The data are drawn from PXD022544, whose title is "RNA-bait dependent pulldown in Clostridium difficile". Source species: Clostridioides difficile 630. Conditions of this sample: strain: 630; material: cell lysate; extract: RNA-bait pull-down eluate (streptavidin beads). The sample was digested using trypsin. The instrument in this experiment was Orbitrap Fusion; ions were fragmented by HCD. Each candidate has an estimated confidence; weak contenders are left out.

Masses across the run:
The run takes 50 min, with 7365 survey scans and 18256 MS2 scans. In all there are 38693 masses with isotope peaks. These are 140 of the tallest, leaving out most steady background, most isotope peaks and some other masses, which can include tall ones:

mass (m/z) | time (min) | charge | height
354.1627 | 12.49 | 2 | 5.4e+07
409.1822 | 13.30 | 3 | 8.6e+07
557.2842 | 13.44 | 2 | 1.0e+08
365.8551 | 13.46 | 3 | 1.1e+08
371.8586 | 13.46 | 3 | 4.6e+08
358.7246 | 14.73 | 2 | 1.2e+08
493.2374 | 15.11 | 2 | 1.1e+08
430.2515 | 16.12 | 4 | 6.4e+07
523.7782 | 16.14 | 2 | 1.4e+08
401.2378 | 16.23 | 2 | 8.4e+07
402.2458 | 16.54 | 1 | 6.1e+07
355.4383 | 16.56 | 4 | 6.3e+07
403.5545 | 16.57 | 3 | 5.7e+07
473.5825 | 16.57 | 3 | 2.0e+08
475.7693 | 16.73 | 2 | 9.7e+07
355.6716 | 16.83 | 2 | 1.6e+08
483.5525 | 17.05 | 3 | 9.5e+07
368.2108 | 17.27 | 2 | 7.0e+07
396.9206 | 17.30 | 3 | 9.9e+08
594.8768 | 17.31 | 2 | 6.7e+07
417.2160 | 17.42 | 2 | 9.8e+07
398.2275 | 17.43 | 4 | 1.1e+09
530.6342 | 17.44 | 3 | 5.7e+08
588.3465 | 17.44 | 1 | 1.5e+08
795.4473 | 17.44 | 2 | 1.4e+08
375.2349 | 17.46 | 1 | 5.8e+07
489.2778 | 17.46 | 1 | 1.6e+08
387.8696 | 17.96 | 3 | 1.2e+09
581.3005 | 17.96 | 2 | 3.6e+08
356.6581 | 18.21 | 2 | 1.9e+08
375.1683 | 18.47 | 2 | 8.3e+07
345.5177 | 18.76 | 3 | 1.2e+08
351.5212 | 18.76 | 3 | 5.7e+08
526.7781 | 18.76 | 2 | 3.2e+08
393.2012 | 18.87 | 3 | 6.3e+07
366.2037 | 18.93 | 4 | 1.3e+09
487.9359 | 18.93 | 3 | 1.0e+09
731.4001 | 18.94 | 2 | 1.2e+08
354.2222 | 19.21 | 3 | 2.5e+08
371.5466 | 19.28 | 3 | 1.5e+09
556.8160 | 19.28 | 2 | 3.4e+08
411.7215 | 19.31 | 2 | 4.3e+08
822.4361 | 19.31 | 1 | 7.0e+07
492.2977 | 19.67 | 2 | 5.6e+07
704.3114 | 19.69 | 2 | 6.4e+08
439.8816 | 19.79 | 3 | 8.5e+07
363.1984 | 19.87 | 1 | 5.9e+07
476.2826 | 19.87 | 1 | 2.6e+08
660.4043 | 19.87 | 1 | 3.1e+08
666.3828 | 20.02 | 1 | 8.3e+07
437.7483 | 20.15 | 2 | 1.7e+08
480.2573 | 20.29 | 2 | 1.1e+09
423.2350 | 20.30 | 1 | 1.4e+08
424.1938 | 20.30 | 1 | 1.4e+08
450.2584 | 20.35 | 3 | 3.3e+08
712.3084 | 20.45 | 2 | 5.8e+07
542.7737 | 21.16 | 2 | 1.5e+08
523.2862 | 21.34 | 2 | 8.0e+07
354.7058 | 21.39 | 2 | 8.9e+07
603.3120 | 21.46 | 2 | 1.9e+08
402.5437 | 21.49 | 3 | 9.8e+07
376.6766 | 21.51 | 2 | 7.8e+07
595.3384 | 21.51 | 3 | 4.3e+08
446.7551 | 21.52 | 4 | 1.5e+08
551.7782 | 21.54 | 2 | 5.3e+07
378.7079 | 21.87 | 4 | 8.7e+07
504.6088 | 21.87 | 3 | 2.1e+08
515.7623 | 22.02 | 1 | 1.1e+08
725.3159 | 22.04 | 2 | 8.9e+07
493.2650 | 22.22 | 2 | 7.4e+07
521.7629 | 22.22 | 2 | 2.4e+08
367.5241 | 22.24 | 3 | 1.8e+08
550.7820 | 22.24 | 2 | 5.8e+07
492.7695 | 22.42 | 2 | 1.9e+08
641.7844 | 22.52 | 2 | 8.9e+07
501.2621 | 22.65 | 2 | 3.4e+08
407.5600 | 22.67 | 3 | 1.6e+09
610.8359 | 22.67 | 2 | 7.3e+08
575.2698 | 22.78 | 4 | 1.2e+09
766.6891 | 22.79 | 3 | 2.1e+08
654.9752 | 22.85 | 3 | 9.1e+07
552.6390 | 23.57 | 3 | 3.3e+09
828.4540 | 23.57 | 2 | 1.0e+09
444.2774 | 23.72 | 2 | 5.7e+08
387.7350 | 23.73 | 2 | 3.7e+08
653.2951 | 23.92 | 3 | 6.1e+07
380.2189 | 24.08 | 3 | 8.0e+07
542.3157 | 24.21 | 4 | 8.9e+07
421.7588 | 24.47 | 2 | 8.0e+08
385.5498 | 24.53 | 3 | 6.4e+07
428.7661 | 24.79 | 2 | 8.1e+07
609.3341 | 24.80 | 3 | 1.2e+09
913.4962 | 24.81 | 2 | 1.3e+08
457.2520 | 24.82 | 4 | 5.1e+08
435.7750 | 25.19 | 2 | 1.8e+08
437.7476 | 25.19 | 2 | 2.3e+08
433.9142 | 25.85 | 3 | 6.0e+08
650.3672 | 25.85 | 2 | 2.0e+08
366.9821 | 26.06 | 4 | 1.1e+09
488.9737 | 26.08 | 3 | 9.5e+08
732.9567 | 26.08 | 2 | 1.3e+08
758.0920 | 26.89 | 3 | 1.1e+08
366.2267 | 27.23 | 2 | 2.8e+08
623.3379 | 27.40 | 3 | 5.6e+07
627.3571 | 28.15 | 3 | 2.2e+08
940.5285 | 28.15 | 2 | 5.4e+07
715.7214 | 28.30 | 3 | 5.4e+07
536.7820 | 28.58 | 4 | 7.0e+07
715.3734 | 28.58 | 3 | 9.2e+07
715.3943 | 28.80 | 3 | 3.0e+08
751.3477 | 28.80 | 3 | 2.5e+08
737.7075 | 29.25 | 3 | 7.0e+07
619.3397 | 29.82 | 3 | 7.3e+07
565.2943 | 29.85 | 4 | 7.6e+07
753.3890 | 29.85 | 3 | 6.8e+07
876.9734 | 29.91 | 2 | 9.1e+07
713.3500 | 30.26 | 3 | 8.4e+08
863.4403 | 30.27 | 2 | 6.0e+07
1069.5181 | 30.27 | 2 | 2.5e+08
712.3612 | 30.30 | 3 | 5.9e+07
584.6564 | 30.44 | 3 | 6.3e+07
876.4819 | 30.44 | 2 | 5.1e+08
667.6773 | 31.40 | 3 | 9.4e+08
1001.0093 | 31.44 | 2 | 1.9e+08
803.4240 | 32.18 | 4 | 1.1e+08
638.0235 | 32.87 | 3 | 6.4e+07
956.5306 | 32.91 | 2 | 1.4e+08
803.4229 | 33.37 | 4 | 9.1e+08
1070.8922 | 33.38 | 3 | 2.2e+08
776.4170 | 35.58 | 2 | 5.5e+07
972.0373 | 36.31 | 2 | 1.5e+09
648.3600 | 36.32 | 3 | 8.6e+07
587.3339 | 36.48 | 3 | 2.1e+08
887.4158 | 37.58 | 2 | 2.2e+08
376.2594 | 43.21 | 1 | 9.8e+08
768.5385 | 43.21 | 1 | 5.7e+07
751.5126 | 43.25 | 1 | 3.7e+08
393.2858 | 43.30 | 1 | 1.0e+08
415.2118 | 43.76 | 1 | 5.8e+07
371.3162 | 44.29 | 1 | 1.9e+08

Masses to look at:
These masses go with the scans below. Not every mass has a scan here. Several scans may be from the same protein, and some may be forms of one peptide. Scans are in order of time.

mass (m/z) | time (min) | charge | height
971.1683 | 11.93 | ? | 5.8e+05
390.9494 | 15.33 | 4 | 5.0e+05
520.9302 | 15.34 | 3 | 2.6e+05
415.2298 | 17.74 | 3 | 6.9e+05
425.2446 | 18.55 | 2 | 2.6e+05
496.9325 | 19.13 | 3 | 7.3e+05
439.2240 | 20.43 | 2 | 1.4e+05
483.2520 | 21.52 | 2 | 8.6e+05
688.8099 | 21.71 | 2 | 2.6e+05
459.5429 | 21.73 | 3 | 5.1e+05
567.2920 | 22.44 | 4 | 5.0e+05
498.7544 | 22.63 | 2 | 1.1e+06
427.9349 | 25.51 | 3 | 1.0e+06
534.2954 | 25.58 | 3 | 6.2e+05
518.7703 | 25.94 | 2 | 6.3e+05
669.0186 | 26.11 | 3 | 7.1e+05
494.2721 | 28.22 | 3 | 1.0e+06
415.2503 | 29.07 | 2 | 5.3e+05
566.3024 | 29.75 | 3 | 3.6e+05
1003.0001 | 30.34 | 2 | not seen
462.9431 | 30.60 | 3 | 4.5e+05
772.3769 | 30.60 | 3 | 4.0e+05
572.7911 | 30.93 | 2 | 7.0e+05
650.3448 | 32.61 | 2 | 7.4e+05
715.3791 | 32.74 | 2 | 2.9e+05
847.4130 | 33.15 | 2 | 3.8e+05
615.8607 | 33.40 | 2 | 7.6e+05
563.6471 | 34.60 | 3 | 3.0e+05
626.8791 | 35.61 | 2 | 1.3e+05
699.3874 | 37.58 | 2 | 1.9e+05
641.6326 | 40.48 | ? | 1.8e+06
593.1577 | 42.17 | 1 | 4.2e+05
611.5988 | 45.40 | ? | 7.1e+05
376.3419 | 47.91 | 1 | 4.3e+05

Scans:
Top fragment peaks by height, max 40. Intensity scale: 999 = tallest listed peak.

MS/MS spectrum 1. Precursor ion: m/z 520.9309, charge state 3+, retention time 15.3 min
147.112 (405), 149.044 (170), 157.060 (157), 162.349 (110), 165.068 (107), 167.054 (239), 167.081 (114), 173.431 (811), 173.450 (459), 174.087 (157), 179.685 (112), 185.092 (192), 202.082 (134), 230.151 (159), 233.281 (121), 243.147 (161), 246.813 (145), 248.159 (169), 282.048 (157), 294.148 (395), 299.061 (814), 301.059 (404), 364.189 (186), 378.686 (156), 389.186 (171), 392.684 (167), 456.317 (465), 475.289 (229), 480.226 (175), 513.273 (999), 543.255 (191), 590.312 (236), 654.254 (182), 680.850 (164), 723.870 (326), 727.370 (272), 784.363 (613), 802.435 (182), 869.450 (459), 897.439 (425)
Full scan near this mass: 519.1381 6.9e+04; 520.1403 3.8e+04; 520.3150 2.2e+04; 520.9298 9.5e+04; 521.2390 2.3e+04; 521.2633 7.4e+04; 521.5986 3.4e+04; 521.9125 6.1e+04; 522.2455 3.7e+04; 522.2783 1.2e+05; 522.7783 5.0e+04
Fragment annotation:
y1 +K	147.112
y2 +T	248.159
y4 +NL	475.289
y5 +D	590.312
y6 +H	727.370
y6^2	364.189
y12^2	723.870
b2 +NS	202.082
y2-H2O	230.151
a2	174.087
Match: NSDNKFKHDNLTK
How sure: 99%
Protein: DNA topoisomerase 3 (topB2, Q185E5)

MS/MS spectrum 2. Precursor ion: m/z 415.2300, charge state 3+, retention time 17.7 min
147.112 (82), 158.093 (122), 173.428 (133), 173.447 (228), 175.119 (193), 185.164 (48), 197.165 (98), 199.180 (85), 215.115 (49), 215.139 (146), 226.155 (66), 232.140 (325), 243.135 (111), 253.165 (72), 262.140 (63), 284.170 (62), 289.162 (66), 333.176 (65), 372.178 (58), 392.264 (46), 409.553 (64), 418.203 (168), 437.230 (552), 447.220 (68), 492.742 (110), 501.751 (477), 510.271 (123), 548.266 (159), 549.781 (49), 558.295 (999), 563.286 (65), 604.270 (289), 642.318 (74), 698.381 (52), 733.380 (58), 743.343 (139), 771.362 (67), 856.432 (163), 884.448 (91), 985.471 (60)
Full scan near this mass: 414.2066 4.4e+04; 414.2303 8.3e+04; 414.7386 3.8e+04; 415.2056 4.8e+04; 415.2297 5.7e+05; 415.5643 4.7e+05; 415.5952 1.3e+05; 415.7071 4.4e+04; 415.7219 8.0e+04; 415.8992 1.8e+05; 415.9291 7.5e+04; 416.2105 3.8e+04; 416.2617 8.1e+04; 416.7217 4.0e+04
Fragment annotation:
y1 +R	175.119
y2 +G	232.140
y4 +GE	418.203
y6 +GE	604.270
y8^2 +LR	437.230
y9^2 +E	501.751
y10^2 +L	558.295
y1-NH3	158.093
y2-NH3	215.115
y7-NH3	743.343
y7-NH3^2	372.178
y8-NH3	856.432
y9-NH3	985.471
y9-H2O^2	492.742
y10-NH3^2	549.781
prec-NH3^3	409.553
internal LE-CO	215.139
internal LE	243.135
Match: KLELRGEGEGR
How sure: 99%
Protein: DNA topoisomerase 3 (topB2, Q185E5)

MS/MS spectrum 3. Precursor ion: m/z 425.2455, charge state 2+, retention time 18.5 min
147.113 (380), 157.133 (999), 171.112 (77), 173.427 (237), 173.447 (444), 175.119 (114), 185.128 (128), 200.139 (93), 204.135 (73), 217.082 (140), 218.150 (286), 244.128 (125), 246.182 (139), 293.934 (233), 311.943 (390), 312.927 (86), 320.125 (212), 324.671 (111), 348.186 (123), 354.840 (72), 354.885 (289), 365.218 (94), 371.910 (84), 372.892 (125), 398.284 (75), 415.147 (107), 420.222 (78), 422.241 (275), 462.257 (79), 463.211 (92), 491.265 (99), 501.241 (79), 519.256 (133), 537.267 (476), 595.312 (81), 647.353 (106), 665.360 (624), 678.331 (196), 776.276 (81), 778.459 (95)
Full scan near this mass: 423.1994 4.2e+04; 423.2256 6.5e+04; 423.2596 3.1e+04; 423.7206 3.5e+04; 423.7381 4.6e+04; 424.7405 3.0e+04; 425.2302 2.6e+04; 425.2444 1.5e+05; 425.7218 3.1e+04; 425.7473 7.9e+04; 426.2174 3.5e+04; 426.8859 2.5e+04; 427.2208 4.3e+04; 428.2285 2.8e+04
Fragment annotation:
y1 +K	147.113
y2 +A	218.150
y3 +F	365.218
y4 +G	422.241
y5 +D	537.267
y6 +K	665.360
b2 +AI	185.128
y2-H2O	200.139
y5-H2O	519.256
y6-H2O	647.353
y6-NH3^2	324.671
a2	157.133
internal KD	244.128
internal DGF	320.125
Match: AIKDGFAK
How sure: 99%
Protein: DNA topoisomerase 3 (topB2, Q185E5)

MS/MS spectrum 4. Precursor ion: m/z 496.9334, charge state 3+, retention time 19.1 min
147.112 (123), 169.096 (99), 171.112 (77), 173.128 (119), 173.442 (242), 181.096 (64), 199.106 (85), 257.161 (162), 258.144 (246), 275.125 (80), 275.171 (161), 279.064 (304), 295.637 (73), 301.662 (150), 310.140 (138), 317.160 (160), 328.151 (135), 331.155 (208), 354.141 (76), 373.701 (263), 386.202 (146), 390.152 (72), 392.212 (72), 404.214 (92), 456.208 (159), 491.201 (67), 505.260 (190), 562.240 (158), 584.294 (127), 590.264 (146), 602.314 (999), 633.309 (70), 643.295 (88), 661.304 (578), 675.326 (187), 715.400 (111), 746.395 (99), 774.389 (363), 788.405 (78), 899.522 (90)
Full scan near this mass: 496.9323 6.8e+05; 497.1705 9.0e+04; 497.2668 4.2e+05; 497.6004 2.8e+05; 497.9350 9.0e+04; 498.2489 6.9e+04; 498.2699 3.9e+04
Fragment annotation:
y1 +K	147.112
y2 +Q	275.171
y3 +E	404.214
y4 +T	505.260
y5 +P	602.314
y5^2	301.662
y6 +I	715.400
y8 +AI	899.522
b5	590.264
b5^2	295.637
b6 +A	661.304
b6^2	331.155
b7 +I	774.389
y2-H2O	257.161
y2-NH3	258.144
y3-H2O	386.202
b6-H2O	643.295
a2	173.128
a6	633.309
a7	746.395
internal PT-CO	171.112
internal PT-H2O	181.096
internal PT	199.106
internal HH	275.125
internal PTE-H2O	310.140
internal PTE	328.151
internal TDH	354.141
internal DHH	390.152
internal PTEQ	456.208
internal TDHH	491.201
Match: VTDHHAIIPTEQK
How sure: 99%
Protein: DNA topoisomerase 3 (topB2, Q185E5)

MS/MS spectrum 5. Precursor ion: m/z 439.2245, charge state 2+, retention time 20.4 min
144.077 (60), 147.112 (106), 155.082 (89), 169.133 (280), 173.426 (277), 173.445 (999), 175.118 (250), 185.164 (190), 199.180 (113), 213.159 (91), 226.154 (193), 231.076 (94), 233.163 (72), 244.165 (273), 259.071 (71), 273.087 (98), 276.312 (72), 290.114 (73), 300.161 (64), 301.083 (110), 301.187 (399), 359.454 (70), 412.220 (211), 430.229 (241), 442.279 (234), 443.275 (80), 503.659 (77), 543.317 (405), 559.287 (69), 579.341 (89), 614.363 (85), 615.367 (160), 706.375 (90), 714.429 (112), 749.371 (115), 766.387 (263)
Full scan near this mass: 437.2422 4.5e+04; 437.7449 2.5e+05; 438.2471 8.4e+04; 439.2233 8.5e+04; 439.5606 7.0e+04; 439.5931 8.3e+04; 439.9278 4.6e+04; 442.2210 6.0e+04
Fragment annotation:
y1 +K	147.112
y2 +P	244.165
y3 +G	301.187
y4 +E	430.229
y5 +I	543.317
y6 +Y	706.375
y2-H2O	226.154
y4-H2O	412.220
a2	144.077
Match: NGYIEGPK
How sure: 99%
Protein: DNA topoisomerase 3 (topB2, Q185E5)

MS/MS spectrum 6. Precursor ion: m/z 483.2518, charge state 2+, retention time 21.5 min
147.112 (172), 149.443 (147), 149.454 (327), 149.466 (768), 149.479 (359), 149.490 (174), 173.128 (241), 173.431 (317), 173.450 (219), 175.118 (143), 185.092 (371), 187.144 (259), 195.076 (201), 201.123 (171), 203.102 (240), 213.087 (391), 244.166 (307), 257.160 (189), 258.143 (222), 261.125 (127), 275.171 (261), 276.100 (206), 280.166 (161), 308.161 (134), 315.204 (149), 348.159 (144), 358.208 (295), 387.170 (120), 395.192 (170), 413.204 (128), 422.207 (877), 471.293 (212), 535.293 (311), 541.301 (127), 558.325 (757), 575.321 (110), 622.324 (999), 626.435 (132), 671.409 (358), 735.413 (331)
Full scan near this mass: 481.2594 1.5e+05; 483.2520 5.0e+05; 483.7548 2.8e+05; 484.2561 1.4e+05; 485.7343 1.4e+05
Fragment annotation:
y1 +K	147.112
y2 +Q	275.171
y3 +M[Oxidation]	422.207
y4 +I	535.293
y5 +S	622.324
y6 +L	735.413
y2-H2O	257.160
y2-NH3	258.143
y3-CH4SO	358.208
y4-CH4SO	471.293
y5-CH4SO	558.325
y6-CH4SO	671.409
b2-H2O	213.087
b4-H2O	413.204
a2	203.102
internal SIM[Oxidation]	348.159
Match: ETLSIM[Oxidation]QK
How sure: 98%
Protein: DNA topoisomerase 3 (topB2, Q185E5)

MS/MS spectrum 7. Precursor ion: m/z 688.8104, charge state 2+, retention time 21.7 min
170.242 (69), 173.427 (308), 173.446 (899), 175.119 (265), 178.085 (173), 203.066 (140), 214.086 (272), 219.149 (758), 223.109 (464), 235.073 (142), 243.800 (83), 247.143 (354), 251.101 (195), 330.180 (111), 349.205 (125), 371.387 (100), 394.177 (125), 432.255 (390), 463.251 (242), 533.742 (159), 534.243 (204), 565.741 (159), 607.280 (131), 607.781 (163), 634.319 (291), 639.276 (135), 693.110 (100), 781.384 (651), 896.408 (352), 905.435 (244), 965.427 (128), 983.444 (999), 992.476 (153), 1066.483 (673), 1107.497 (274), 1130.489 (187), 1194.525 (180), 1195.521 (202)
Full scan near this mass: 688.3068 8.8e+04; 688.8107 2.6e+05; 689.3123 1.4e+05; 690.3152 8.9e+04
Fragment annotation:
y1 +R	175.119
y3 +KE	432.255
y5 +SD	634.319
y6 +F	781.384
y7 +D	896.408
y8 +S	983.444
y9^2 +M[Oxidation]	565.741
y10^2 +F	639.276
b2 +VF	247.143
b3 +M[Oxidation]	394.177
y8-H2O	965.427
y9-CH4SO	1066.483
y9-CH4SO^2	533.742
y10-CH4SO^2	607.280
b3-CH4SO	330.180
a2	219.149
internal SD	203.066
internal M[Oxidation]S	235.073
y9-CH4SO^2 13C	534.243
y10-CH4SO^2 13C	607.781
Match: VFM[Oxidation]SDFSDKER
How sure: 99%
Protein: DNA topoisomerase 3 (topB2, Q185E5)

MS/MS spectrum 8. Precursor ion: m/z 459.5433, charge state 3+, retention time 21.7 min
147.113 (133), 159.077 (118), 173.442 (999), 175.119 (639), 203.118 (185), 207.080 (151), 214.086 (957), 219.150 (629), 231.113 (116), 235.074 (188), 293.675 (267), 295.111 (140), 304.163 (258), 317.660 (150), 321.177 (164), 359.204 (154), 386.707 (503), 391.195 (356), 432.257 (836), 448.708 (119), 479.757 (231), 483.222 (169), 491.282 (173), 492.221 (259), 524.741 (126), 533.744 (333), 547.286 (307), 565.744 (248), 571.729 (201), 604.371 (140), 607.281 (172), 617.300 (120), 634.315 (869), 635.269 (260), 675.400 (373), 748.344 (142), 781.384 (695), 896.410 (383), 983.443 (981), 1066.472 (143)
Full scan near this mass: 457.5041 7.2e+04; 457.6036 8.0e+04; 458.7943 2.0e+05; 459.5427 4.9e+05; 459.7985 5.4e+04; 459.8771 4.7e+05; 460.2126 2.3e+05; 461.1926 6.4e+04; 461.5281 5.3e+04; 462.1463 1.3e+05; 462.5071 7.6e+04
Same neutral mass as scan 7, in a different charge state and at about the same time. Shared peaks include scan 7's y1, y3, y5, y6, y7, y8 and y9^2.
Fragment annotation:
y1 +R	175.119
y2 +E	304.163
y3 +K	432.257
y4 +D	547.286
y5 +S	634.315
y5^2	317.660
y6 +F	781.384
y6^2	391.195
y7 +D	896.410
y7^2	448.708
y8 +S	983.443
y8^2	492.221
y9^2 +M[Oxidation]	565.744
y8-H2O^2	483.222
y9-CH4SO^2	533.744
a2	219.150
internal M[Oxidation]S-CO	207.080
internal M[Oxidation]S	235.074
internal FM[Oxidation]	295.111
Match: VFM[Oxidation]SDFSDKER
How sure: 99%
Protein: DNA topoisomerase 3 (topB2, Q185E5)

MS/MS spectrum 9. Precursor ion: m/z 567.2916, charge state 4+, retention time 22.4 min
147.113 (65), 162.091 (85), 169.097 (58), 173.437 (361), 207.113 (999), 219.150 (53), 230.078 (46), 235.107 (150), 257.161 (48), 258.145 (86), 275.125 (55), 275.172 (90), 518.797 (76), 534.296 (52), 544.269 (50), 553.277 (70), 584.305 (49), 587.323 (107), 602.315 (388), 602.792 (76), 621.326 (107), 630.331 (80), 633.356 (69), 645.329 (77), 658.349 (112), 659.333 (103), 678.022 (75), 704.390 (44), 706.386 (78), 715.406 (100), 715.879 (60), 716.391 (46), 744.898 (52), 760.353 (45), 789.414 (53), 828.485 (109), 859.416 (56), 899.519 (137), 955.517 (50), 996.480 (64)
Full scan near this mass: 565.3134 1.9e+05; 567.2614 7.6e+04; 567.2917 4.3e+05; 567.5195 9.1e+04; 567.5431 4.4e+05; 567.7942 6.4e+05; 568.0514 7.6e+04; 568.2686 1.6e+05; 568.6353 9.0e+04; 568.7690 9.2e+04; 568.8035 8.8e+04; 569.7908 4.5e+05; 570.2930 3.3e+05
Against scan 4, the neutral mass is about 777.36 Da heavier. The peaks in common include that scan's y1, y2, y5, y6 and y8.
Fragment annotation:
y1 +K	147.113
y2 +Q	275.172
y5 +PTE	602.315
y6 +I	715.406
y7 +I	828.485
y8 +A	899.519
y9^2 +H	518.797
y10^2 +H	587.323
y13^2 +VTD	744.898
y18^3	678.022
b2 +SF	235.107
b18^2	996.480
y2-H2O	257.161
y2-NH3	258.145
y5-H2O	584.305
b7-H2O	760.353
b8-H2O	859.416
a2	207.113
internal DN	230.078
internal HH	275.125
Match: SFVDNSKVTDHHAIIPTEQK
How sure: 99%
Protein: DNA topoisomerase 3 (topB2, Q185E5)

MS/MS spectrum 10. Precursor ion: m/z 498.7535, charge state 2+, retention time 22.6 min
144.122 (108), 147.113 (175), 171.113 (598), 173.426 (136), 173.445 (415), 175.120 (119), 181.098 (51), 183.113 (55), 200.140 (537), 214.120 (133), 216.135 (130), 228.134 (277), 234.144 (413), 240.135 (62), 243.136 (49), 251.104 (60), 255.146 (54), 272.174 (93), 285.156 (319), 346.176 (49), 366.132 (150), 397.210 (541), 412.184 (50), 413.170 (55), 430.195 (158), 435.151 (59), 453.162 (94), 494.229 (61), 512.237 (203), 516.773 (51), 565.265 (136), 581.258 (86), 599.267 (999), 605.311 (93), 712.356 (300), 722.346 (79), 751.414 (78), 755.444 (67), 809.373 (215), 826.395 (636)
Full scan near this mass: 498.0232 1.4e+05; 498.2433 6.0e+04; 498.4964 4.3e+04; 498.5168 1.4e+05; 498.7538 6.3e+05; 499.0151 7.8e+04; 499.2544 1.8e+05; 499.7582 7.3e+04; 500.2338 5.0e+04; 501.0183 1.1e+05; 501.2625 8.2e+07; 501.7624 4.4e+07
Fragment annotation:
y1 +K	147.113
y2 +S	234.144
y3 +Y	397.210
y4 +D	512.237
y5 +S	599.267
y6 +I	712.356
y7 +N	826.395
b2 +AV	171.113
b3 +N	285.156
y2-H2O	216.135
y4-H2O	494.229
y5-H2O	581.258
y7-NH3	809.373
internal NI-CO	200.140
internal VN	214.120
internal NI	228.134
internal YS	251.104
internal SDY	366.132
internal NISD	430.195
internal SDYS	453.162
Match: AVNISDYSK
How sure: 99%
Protein: DNA topoisomerase 3 (topB2, Q185E5)

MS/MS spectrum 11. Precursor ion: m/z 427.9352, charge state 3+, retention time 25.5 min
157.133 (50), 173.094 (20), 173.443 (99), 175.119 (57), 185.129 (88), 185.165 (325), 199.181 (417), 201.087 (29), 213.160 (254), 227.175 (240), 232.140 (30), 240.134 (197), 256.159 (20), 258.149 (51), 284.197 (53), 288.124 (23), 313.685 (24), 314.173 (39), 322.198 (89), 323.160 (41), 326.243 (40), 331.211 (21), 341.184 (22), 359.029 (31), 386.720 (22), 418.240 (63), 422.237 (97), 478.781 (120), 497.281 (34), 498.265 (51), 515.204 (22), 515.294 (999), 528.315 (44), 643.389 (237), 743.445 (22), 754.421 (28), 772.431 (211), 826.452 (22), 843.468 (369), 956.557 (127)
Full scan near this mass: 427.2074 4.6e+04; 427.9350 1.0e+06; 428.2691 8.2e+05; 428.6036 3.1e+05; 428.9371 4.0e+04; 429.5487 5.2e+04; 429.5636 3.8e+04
Fragment annotation:
y1 +R	175.119
y2 +G	232.140
y3 +V	331.211
y4 +S	418.240
y5 +P	515.294
y5^2	258.149
y6 +K	643.389
y6^2	322.198
y7 +E	772.431
y7^2	386.720
y8 +A	843.468
y8^2	422.237
y9 +L	956.557
y9^2	478.781
y10^2 +V	528.315
b2 +IL	227.175
b3 +V	326.243
y5-H2O	497.281
y5-NH3	498.265
y6-NH3^2	313.685
y7-H2O	754.421
a2	199.181
internal LA-CO	157.133
internal AE-CO	173.094
internal LA	185.129
internal LV-CO	185.165
internal AE	201.087
internal LV	213.160
internal VLA	284.197
internal LAE	314.173
internal PSVG	341.184
Match: ILVLAEKPSVGR
How sure: 99%
Protein: DNA topoisomerase 3 (topB2, Q185E5)

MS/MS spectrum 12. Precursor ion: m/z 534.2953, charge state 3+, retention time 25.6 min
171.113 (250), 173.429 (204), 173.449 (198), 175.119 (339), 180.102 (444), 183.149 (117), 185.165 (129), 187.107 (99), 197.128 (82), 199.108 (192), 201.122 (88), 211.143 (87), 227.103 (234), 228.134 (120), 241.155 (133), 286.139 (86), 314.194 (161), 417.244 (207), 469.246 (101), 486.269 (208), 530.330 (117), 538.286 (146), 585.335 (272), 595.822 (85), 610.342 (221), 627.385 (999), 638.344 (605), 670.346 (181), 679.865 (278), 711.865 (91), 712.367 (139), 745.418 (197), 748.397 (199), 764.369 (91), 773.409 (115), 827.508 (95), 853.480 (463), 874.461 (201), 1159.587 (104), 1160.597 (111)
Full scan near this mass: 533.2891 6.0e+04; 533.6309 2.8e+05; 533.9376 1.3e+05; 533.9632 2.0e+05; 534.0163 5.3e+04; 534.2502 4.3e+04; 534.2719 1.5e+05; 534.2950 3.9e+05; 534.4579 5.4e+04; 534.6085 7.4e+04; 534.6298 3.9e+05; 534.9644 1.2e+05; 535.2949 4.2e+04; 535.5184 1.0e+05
Fragment annotation:
y1 +R	175.119
y3 +IE	417.244
y4 +I	530.330
y5 +P	627.385
y5^2	314.194
y7 +PE	853.480
b5	486.269
b6 +V	585.335
b7 +Y	748.397
b2-NH3	199.108
b5-NH3	469.246
Match: SKGNVVYPEPIIER
How sure: 99%
Protein: Methionine--tRNA ligase (metG, Q181D9)

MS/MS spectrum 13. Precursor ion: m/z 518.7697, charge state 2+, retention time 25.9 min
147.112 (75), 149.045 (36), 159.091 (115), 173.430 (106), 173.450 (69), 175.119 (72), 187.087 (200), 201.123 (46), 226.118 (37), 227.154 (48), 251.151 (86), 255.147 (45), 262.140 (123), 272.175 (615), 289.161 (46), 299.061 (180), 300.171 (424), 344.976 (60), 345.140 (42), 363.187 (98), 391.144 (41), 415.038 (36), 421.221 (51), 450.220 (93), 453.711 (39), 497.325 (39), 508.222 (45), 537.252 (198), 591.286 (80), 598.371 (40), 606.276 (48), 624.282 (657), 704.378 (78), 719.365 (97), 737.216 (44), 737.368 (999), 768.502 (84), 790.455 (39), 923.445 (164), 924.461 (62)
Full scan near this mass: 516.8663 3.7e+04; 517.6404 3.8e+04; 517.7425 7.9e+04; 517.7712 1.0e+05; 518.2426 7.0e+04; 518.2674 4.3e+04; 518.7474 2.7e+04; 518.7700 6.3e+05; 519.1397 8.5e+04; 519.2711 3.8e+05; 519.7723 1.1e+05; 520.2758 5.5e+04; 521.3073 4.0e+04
Fragment annotation:
y1 +K	147.112
y2 +D	262.140
y3 +T	363.187
y4 +S	450.220
y5 +S	537.252
y6 +S	624.282
y7 +I	737.368
y8 +W	923.445
b2 +LW	300.171
y6-H2O	606.276
y7-H2O	719.365
y8-NH3^2	453.711
a2	272.175
internal IS	201.123
internal SSTD	391.144
imm. W	159.091
Match: LWISSSTDK
How sure: 99%
Protein: DNA topoisomerase 3 (topB2, Q185E5)

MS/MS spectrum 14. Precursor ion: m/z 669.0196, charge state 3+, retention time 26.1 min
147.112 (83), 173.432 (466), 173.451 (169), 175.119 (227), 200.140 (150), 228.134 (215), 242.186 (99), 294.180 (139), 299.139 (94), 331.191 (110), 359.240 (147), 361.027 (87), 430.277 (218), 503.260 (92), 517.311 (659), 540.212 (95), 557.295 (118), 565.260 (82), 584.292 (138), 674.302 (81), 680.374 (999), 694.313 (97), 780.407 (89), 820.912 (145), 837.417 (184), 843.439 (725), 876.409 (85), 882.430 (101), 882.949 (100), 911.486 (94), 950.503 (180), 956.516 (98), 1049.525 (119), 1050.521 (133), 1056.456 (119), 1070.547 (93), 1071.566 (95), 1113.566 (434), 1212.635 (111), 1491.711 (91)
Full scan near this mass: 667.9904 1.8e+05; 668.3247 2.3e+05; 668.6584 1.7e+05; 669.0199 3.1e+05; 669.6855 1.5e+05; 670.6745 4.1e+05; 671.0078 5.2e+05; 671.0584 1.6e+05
Fragment annotation:
y1 +R	175.119
y3 +IA	359.240
y4 +A	430.277
y5 +S	517.311
y6 +Y	680.374
y7 +Y	843.439
y8 +L	956.516
y12	1491.711
y15^2 +SGK	882.430
b2 +LK	242.186
b9	1049.525
internal NL-CO	200.140
internal NL	228.134
b9 13C	1050.521
Match: LKSGKEYENLYYSAIAR
How sure: 99%
Protein: DNA topoisomerase 3 (topB2, Q185E5)

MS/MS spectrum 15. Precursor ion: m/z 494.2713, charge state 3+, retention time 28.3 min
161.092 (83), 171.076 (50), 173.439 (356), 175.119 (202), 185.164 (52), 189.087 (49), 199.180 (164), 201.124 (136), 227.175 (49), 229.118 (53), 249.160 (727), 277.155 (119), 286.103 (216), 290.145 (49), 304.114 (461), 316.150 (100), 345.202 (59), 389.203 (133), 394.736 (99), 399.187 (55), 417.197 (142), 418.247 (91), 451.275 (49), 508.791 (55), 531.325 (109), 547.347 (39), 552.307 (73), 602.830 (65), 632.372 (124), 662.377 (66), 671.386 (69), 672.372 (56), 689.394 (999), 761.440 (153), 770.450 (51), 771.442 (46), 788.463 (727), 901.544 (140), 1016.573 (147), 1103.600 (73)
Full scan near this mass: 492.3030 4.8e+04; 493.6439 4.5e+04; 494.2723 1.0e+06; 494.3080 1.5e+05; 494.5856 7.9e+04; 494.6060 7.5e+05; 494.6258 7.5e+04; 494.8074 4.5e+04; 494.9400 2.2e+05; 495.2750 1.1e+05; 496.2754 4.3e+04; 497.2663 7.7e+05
Fragment annotation:
y1 +R	175.119
y2 +D	290.145
y4 +LK	531.325
y5 +T	632.372
y6 +G	689.394
y6^2	345.202
y7 +V	788.463
y7^2	394.736
y8 +I	901.544
y8^2	451.275
y9 +D	1016.573
y9^2	508.791
y10 +S	1103.600
y10^2	552.307
y11^2 +T	602.830
b2 +YL	277.155
y6-H2O	671.386
y6-NH3	672.372
y7-H2O	770.450
y7-NH3	771.442
a2	249.160
internal TS-CO	161.092
internal TS-H2O	171.076
internal TS	189.087
internal DI-CO	201.124
internal DI	229.118
internal TSD-H2O	286.103
internal TSD	304.114
internal SDI	316.150
internal LTSD	417.197
Match: YLTSDIVGTLKDR
How sure: 99%
Protein: DNA topoisomerase 3 (topB2, Q185E5)

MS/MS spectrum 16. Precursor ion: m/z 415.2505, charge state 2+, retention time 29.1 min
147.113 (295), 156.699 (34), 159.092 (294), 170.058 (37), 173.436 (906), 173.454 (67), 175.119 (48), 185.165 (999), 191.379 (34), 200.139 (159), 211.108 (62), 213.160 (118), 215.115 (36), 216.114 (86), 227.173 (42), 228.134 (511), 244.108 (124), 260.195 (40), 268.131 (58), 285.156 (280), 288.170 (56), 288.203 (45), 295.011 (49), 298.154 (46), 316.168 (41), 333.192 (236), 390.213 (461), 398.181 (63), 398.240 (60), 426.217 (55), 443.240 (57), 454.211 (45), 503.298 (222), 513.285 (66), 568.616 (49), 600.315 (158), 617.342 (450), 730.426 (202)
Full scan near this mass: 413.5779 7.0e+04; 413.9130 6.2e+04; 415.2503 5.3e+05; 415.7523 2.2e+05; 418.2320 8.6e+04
Fragment annotation:
y1 +K	147.113
y2 +W	333.192
y3 +G	390.213
y4 +L	503.298
y5 +N	617.342
y6 +I	730.426
b2 +VI	213.160
y2-NH3	316.168
y5-NH3	600.315
a2	185.165
internal IN-CO	200.139
internal GW-CO	216.114
internal IN	228.134
internal GW	244.108
internal NLG	285.156
internal INLG	398.240
imm. W	159.092
Match: VINLGWK
How sure: 99%
Protein: DNA topoisomerase 3 (topB2, Q185E5)

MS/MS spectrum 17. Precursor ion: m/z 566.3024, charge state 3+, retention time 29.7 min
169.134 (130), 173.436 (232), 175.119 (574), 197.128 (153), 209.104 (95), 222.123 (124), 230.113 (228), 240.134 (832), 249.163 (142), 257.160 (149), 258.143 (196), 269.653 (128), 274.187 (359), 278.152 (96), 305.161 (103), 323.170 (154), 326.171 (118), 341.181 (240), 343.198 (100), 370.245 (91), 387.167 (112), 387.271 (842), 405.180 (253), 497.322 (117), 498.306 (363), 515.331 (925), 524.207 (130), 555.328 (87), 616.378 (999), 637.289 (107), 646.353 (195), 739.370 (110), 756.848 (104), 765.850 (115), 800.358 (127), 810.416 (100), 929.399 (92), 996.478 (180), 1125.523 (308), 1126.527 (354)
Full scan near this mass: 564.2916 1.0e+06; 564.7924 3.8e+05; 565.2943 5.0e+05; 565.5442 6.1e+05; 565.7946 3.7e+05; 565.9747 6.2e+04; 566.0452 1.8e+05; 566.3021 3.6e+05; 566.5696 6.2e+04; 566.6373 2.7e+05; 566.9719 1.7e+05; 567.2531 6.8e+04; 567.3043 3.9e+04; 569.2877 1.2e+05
Fragment annotation:
y1 +R	175.119
y5	646.353
b4-NH3^2	230.113
Match: KYSPALYDLTELQR
How sure: 60%
Not ruled out: none of these [40%]
Protein: DNA topoisomerase 3 (topB2, Q185E5), if the peptide is right
Looks chimeric with: EKM[Oxidation]PVELYHAGEEITQLVR (4+), giving b2 258.143, y2 274.187, y3 387.271, b3 405.180, y4 515.331, y5 616.378

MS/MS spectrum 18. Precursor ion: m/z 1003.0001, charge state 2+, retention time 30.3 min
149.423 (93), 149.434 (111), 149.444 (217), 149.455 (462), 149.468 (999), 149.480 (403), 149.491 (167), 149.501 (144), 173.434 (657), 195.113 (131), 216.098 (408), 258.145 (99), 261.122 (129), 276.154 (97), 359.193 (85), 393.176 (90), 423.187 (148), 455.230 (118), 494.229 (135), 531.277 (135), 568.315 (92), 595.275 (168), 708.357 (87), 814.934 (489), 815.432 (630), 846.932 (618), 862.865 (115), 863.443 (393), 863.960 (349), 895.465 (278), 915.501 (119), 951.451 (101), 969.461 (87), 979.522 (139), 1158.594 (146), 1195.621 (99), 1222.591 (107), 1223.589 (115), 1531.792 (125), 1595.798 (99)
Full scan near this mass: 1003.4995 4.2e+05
Fragment annotation:
y2 +EK	276.154
y3 +M[Oxidation]	423.187
y4 +A	494.229
y5 +T	595.275
y6 +L	708.357
y9 +GTL	979.522
y11 +NE	1222.591
y14 +PYL	1595.798
y15^2 +P	846.932
y16^2 +P	895.465
b2 +TN	216.098
y2-H2O	258.145
y3-CH4SO	359.193
y5-CH4SO	531.277
y11-CH4SO	1158.594
y14-CH4SO	1531.792
y15-CH4SO^2	814.934
b4-NH3	393.176
internal PPPY	455.230
internal PPPYL	568.315
y15-CH4SO^2 13C	815.432
y11 13C	1223.589
Match: TNPPPYLNEGTLLTAM[Oxidation]EK
How sure: 99%
Protein: DNA topoisomerase 3 (topB2, Q185E5)

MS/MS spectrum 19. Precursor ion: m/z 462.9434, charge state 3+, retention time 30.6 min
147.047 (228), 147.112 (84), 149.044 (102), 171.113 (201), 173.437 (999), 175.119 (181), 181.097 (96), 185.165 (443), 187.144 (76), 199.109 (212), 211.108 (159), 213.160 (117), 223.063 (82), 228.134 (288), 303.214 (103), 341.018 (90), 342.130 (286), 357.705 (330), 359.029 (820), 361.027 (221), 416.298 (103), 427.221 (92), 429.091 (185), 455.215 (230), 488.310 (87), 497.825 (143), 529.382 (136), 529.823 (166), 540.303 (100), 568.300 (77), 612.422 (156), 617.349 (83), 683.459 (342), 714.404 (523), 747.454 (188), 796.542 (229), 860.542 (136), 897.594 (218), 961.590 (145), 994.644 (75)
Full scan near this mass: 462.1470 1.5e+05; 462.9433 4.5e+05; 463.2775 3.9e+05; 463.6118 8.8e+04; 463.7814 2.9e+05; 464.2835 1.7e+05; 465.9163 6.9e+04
Fragment annotation:
y1 +R	175.119
y2 +K	303.214
y3 +L	416.298
y4 +L	529.382
y6 +AM[Oxidation]	747.454
y7 +L	860.542
y8 +T	961.590
y9^2 +P	529.823
b2 +VQ	228.134
y5-CH4SO	612.422
y6-CH4SO	683.459
y7-CH4SO	796.542
y8-CH4SO	897.594
y9-CH4SO	994.644
y9-CH4SO^2	497.825
b2-NH3	211.108
Match: VQTPTLAM[Oxidation]LLKR
How sure: 99%
Protein: DNA topoisomerase 3 (topB2, Q185E5)

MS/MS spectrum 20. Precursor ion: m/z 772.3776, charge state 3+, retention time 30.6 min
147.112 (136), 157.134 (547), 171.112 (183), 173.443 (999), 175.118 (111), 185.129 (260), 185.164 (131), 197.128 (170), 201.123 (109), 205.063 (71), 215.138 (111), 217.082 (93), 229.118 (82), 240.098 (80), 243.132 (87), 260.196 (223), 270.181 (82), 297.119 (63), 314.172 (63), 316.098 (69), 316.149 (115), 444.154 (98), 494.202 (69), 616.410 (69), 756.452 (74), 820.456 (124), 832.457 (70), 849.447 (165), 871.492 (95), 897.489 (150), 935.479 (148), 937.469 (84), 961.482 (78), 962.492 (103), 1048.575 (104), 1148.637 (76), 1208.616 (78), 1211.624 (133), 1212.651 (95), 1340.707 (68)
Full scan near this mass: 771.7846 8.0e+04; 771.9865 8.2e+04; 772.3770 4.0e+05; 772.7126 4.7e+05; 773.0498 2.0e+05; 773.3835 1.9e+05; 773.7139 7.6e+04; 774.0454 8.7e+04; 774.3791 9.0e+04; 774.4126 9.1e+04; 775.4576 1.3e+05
Fragment annotation:
y1 +K	147.112
y2 +I	260.196
y5 +IKD	616.410
y7 +GM[Oxidation]	820.456
y8 +D	935.479
y9 +L	1048.575
y10 +Y	1211.624
b2 +AI	185.129
b3 +E	314.172
a2	157.134
Match: AIEQGM[Oxidation]SEIEYLDGM[Oxidation]IKDIK
How sure: 90%
Protein: Methionine--tRNA ligase (metG, Q181D9)

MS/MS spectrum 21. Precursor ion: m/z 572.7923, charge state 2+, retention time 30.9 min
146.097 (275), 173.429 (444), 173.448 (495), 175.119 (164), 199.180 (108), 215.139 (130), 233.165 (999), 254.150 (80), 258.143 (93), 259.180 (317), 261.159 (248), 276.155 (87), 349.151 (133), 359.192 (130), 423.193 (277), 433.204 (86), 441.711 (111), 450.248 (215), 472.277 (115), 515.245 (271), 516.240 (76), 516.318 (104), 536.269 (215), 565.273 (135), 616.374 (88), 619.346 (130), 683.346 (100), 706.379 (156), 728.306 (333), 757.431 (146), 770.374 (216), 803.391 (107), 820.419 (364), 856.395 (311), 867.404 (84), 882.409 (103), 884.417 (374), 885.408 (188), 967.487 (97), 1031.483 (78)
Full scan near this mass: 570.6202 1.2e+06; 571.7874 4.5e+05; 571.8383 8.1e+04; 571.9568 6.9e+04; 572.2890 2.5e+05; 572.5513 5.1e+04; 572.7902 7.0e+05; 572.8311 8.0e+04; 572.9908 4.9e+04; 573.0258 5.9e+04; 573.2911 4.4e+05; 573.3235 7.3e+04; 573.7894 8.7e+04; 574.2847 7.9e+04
Fragment annotation:
y2 +EK	276.155
y3 +M[Oxidation]	423.193
y4 +L	536.269
y5 +F	683.346
y6 +S	770.374
y7 +N	884.417
y8 +F	1031.483
y8^2	516.240
b2 +LF	261.159
y2-H2O	258.143
y3-CH4SO	359.192
y4-CH4SO	472.277
y5-CH4SO	619.346
y6-CH4SO	706.379
y7-CH4SO	820.419
y8-CH4SO	967.487
a2	233.165
internal FNS	349.151
Match: LFNSFLM[Oxidation]EK
How sure: 90%
Protein: DNA topoisomerase 3 (topB2, Q185E5)

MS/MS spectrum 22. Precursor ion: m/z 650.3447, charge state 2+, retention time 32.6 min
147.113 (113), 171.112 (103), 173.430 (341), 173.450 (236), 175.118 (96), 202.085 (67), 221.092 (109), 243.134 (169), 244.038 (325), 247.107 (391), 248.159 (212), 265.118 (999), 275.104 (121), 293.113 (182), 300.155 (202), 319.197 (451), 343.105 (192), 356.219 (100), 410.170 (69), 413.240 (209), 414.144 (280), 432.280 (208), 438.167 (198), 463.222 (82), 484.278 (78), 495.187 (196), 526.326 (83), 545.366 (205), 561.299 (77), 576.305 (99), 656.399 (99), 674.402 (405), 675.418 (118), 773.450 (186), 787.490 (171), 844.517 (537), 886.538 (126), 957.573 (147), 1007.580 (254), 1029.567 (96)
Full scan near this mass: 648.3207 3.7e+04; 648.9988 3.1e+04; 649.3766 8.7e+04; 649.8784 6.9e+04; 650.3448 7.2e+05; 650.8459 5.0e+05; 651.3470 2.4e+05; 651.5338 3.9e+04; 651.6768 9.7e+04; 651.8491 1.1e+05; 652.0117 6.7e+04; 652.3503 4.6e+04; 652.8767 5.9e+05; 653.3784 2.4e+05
Fragment annotation:
y1 +K	147.113
y2 +T	248.159
y3 +A	319.197
y4 +I	432.280
y5 +L	545.366
y6 +E	674.402
y7 +L	787.490
y8 +G	844.517
y9 +Y	1007.580
b2 +EY	293.113
y6-H2O	656.399
b2-H2O	275.104
b3-H2O	438.167
b4-H2O	495.187
a2	265.118
internal GL	171.112
internal YG	221.092
internal LE	243.134
internal GLE	300.155
internal LEL	356.219
internal GLEL	413.240
internal YGLE	463.222
Match: EYYGLELIATK
How sure: 99%
Protein: DNA topoisomerase 3 (topB2, Q185E5)

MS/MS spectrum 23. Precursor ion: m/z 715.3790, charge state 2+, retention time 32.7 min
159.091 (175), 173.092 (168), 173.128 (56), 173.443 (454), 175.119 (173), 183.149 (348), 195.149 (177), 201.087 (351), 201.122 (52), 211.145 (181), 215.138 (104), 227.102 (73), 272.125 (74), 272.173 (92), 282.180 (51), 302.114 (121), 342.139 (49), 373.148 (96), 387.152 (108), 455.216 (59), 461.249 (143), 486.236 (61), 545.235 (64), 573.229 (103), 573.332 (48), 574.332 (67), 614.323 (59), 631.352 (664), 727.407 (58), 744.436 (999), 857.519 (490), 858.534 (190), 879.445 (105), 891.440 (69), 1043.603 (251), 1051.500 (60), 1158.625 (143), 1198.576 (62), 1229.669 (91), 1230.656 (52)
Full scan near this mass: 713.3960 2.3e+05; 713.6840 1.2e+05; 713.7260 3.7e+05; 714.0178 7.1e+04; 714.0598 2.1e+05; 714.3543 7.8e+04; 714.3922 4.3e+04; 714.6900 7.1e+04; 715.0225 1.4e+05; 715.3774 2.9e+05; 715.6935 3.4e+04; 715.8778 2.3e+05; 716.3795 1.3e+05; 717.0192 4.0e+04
Fragment annotation:
y1 +R	175.119
y4 +NAT	461.249
y5 +I	574.332
y6 +G	631.352
y7 +I	744.436
y8 +I	857.519
y9 +W	1043.603
y10 +D	1158.625
y11 +A	1229.669
b2 +AE	201.087
b3 +A	272.125
b4 +D	387.152
b5 +W	573.229
y6-NH3	614.323
y7-NH3	727.407
a2	173.092
a5	545.235
internal DW	302.114
internal ADWI	486.236
imm. W	159.091
Match: AEADWIIGINATR
How sure: 99%
Protein: DNA topoisomerase 3 (topB2, Q185E5)

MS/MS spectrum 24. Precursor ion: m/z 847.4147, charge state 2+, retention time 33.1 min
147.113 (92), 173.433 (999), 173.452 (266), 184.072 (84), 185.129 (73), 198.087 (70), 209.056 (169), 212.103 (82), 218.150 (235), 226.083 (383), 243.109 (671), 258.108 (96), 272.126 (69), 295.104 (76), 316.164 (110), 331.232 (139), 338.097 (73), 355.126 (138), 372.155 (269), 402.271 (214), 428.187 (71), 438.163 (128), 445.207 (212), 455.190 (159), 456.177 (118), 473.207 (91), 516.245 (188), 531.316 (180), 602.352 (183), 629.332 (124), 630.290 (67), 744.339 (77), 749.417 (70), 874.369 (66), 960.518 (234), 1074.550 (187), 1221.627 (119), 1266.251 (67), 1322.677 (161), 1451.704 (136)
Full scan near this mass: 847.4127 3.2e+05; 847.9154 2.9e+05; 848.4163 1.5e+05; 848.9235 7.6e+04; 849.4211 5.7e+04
Fragment annotation:
y1 +K	147.113
y2 +A	218.150
y3 +L	331.232
y4 +A	402.271
y5 +E	531.316
y6 +A	602.352
y7 +F	749.417
y9 +NP	960.518
y10 +N	1074.550
y11 +F	1221.627
y12 +T	1322.677
y13 +E	1451.704
b2 +NQ	243.109
b3 +E	372.155
b4 +T	473.207
b2-NH3	226.083
b3-NH3	355.126
b4-H2O	455.190
b4-NH3	456.177
a4	445.207
internal AL	185.129
internal NP	212.103
internal QE	258.108
internal AEA	272.126
internal PFA	316.164
internal PFAEA	516.245
internal PFAEAL	629.332
Match: NQETFNNPFAEALAK
How sure: 99%
Protein: DNA topoisomerase 3 (topB2, Q185E5)

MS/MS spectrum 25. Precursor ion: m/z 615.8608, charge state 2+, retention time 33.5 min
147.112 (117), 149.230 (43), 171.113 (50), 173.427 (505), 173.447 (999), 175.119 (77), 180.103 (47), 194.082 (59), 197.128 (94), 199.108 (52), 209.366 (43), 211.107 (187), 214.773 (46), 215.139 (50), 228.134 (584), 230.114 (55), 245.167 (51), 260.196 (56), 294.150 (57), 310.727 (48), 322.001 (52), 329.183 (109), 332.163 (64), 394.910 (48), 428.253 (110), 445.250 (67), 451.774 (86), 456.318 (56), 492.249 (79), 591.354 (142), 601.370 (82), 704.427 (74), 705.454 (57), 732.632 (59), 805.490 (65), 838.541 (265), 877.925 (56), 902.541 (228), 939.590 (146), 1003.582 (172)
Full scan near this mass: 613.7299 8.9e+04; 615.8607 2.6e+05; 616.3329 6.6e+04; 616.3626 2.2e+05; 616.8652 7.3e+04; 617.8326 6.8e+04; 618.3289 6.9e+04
Relative to scan 19, the neutral mass is about 156.10 Da lighter. Recurring here: scan 19's b2. Shifted by that mass: that scan's y2 to 147.112 (y1 here), y3 to 260.196 (y2 here), y6 to 591.354 (y5 here), y7 to 704.427 (y6 here), y8 to 805.490 (y7 here).
Fragment annotation:
y1 +K	147.112
y2 +L	260.196
y5 +AM[Oxidation]L	591.354
y6 +L	704.427
y7 +T	805.490
y8 +P	902.541
y8^2	451.774
y9 +T	1003.582
b2 +VQ	228.134
b3 +T	329.183
y4-CH4SO	456.318
y8-CH4SO	838.541
y9-CH4SO	939.590
b2-NH3	211.107
internal LAM[Oxidation]	332.163
internal LAM[Oxidation]L	445.250
Match: VQTPTLAM[Oxidation]LLK
How sure: 99%
Protein: DNA topoisomerase 3 (topB2, Q185E5)

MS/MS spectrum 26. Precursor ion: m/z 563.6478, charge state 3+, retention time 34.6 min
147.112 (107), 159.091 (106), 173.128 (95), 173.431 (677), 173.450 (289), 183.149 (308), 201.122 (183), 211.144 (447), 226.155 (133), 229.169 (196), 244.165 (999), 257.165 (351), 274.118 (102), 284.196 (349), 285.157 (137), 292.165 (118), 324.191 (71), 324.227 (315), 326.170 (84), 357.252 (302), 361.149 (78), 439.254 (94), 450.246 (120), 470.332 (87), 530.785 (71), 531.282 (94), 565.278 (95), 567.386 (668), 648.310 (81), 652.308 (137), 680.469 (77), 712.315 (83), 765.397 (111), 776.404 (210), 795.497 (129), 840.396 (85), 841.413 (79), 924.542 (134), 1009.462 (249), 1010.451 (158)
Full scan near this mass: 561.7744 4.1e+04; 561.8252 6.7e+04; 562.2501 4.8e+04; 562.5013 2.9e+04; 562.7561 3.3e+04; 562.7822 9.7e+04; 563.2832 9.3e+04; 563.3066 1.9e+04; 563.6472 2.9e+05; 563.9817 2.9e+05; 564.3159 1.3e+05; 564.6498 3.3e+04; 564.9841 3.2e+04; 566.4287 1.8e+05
Fragment annotation:
y1 +K	147.112
y2 +P	244.165
y3 +L	357.252
y4 +I	470.332
y5 +P	567.386
y5^2	284.196
y6 +L	680.469
y7 +D	795.497
y8 +E	924.542
b2 +YK	292.165
b4 +SW	565.278
b5 +S	652.308
b6 +L	765.397
b8 +ED	1009.462
y2-H2O	226.155
internal SL-CO	173.128
internal LP-CO	183.149
internal SL	201.122
internal LP	211.144
internal SW	274.118
internal LPI	324.227
internal DLP	326.170
internal SWS	361.149
internal DLPI	439.254
imm. W	159.091
Match: YKSWSLEDLPILPK
How sure: 99%
Protein: DNA topoisomerase 3 (topB2, Q185E5)

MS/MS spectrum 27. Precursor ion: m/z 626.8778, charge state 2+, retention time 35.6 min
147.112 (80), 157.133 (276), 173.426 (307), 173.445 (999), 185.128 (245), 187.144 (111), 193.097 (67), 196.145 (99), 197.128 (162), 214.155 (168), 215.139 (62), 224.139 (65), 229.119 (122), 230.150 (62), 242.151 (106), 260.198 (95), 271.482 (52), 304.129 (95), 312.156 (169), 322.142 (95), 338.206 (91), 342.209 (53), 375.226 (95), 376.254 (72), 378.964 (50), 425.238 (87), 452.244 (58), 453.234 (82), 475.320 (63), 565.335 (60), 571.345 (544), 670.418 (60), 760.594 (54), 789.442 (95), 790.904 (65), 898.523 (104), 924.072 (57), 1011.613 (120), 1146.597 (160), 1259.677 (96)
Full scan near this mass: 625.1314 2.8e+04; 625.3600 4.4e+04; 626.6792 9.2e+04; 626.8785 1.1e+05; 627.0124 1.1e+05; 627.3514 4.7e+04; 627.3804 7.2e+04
Fragment annotation:
y1 +K	147.112
y2 +L	260.198
y3 +D	375.226
y5 +PV	571.345
y6 +V	670.418
y8 +DL	898.523
y9 +L	1011.613
b2 +QL	242.151
b2-H2O	224.139
b3-NH3	338.206
b4-NH3	453.234
b5-H2O	565.335
a2	214.155
internal PVD	312.156
internal DLVP	425.238
Match: QLLDLVPVDLK
How sure: 98%
Protein: DNA topoisomerase 3 (topB2, Q185E5)

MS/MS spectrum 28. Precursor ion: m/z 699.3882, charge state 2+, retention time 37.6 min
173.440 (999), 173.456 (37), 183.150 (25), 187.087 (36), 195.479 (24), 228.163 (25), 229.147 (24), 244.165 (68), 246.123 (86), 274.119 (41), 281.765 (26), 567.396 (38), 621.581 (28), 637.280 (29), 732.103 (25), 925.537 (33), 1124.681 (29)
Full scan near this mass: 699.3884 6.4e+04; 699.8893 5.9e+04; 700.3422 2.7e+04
Compared with scan 26, the neutral mass is about 291.16 Da lighter. The peaks in common include scan 26's y2 and y5. Moved by the same mass: that scan's b4 to 274.119 (b2 here).
Fragment annotation:
y2 +PK	244.165
y5 +PIL	567.396
b2 +SW	274.119
a2	246.123
Match: SWSLEDLPILPK
How sure: 70%
Not ruled out: none of these [30%]
Protein: DNA topoisomerase 3 (topB2, Q185E5), if the peptide is right

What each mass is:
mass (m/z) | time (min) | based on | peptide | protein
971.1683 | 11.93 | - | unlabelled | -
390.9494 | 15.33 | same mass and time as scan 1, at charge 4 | NSDNKFKHDNLTK | topB2
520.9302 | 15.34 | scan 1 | NSDNKFKHDNLTK | topB2
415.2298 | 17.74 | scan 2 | KLELRGEGEGR | topB2
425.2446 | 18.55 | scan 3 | AIKDGFAK | topB2
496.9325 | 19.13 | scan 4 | VTDHHAIIPTEQK | topB2
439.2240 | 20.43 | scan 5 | NGYIEGPK | topB2
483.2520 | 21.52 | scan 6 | ETLSIM[Oxidation]QK | topB2
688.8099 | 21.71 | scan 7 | VFM[Oxidation]SDFSDKER | topB2
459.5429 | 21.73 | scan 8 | VFM[Oxidation]SDFSDKER | topB2
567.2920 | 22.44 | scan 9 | SFVDNSKVTDHHAIIPTEQK | topB2
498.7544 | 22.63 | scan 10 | AVNISDYSK | topB2
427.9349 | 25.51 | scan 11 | ILVLAEKPSVGR | topB2
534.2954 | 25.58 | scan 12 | SKGNVVYPEPIIER | metG
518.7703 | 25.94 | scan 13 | LWISSSTDK | topB2
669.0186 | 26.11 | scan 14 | LKSGKEYENLYYSAIAR | topB2
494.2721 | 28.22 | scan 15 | YLTSDIVGTLKDR | topB2
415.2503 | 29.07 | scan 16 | VINLGWK | topB2
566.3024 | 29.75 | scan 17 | KYSPALYDLTELQR (uncertain) | topB2, if the peptide is right
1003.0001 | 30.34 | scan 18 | TNPPPYLNEGTLLTAM[Oxidation]EK | topB2
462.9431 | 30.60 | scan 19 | VQTPTLAM[Oxidation]LLKR | topB2
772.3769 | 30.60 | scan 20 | AIEQGM[Oxidation]SEIEYLDGM[Oxidation]IKDIK | metG
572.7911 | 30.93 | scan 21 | LFNSFLM[Oxidation]EK | topB2
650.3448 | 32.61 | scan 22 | EYYGLELIATK | topB2
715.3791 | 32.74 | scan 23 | AEADWIIGINATR | topB2
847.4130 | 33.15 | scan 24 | NQETFNNPFAEALAK | topB2
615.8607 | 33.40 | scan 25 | VQTPTLAM[Oxidation]LLK | topB2
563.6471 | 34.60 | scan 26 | YKSWSLEDLPILPK | topB2
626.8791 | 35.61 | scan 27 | QLLDLVPVDLK | topB2
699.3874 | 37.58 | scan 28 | SWSLEDLPILPK (uncertain) | topB2, if the peptide is right
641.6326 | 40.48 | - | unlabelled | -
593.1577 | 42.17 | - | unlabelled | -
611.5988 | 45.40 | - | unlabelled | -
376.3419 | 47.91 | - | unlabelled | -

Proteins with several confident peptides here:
- Scans 1, 2, 3, 4, 5, 6, 7, 8, 9, 10, 11, 13, 14, 15, 16, 18, 19, 21, 22, 23, 24, 25, 26 and 27: 23 peptides of DNA topoisomerase 3 (topB2, Q185E5). These scans cover residues 4-15, 28-35, 58-71, 130-176, 191-202, 213-223, 296-303, 320-332, 335-343, 358-388, 429-435, 471-488, 504-512, 525-535, 577-589, 637-647 and 688-702 of its 706 residues. Scans 17 and 28 may belong here too.
- Scans 12 and 20: 2 peptides of Methionine--tRNA ligase (metG, Q181D9). These scans cover residues 61-80 and 302-315 of its 645 residues.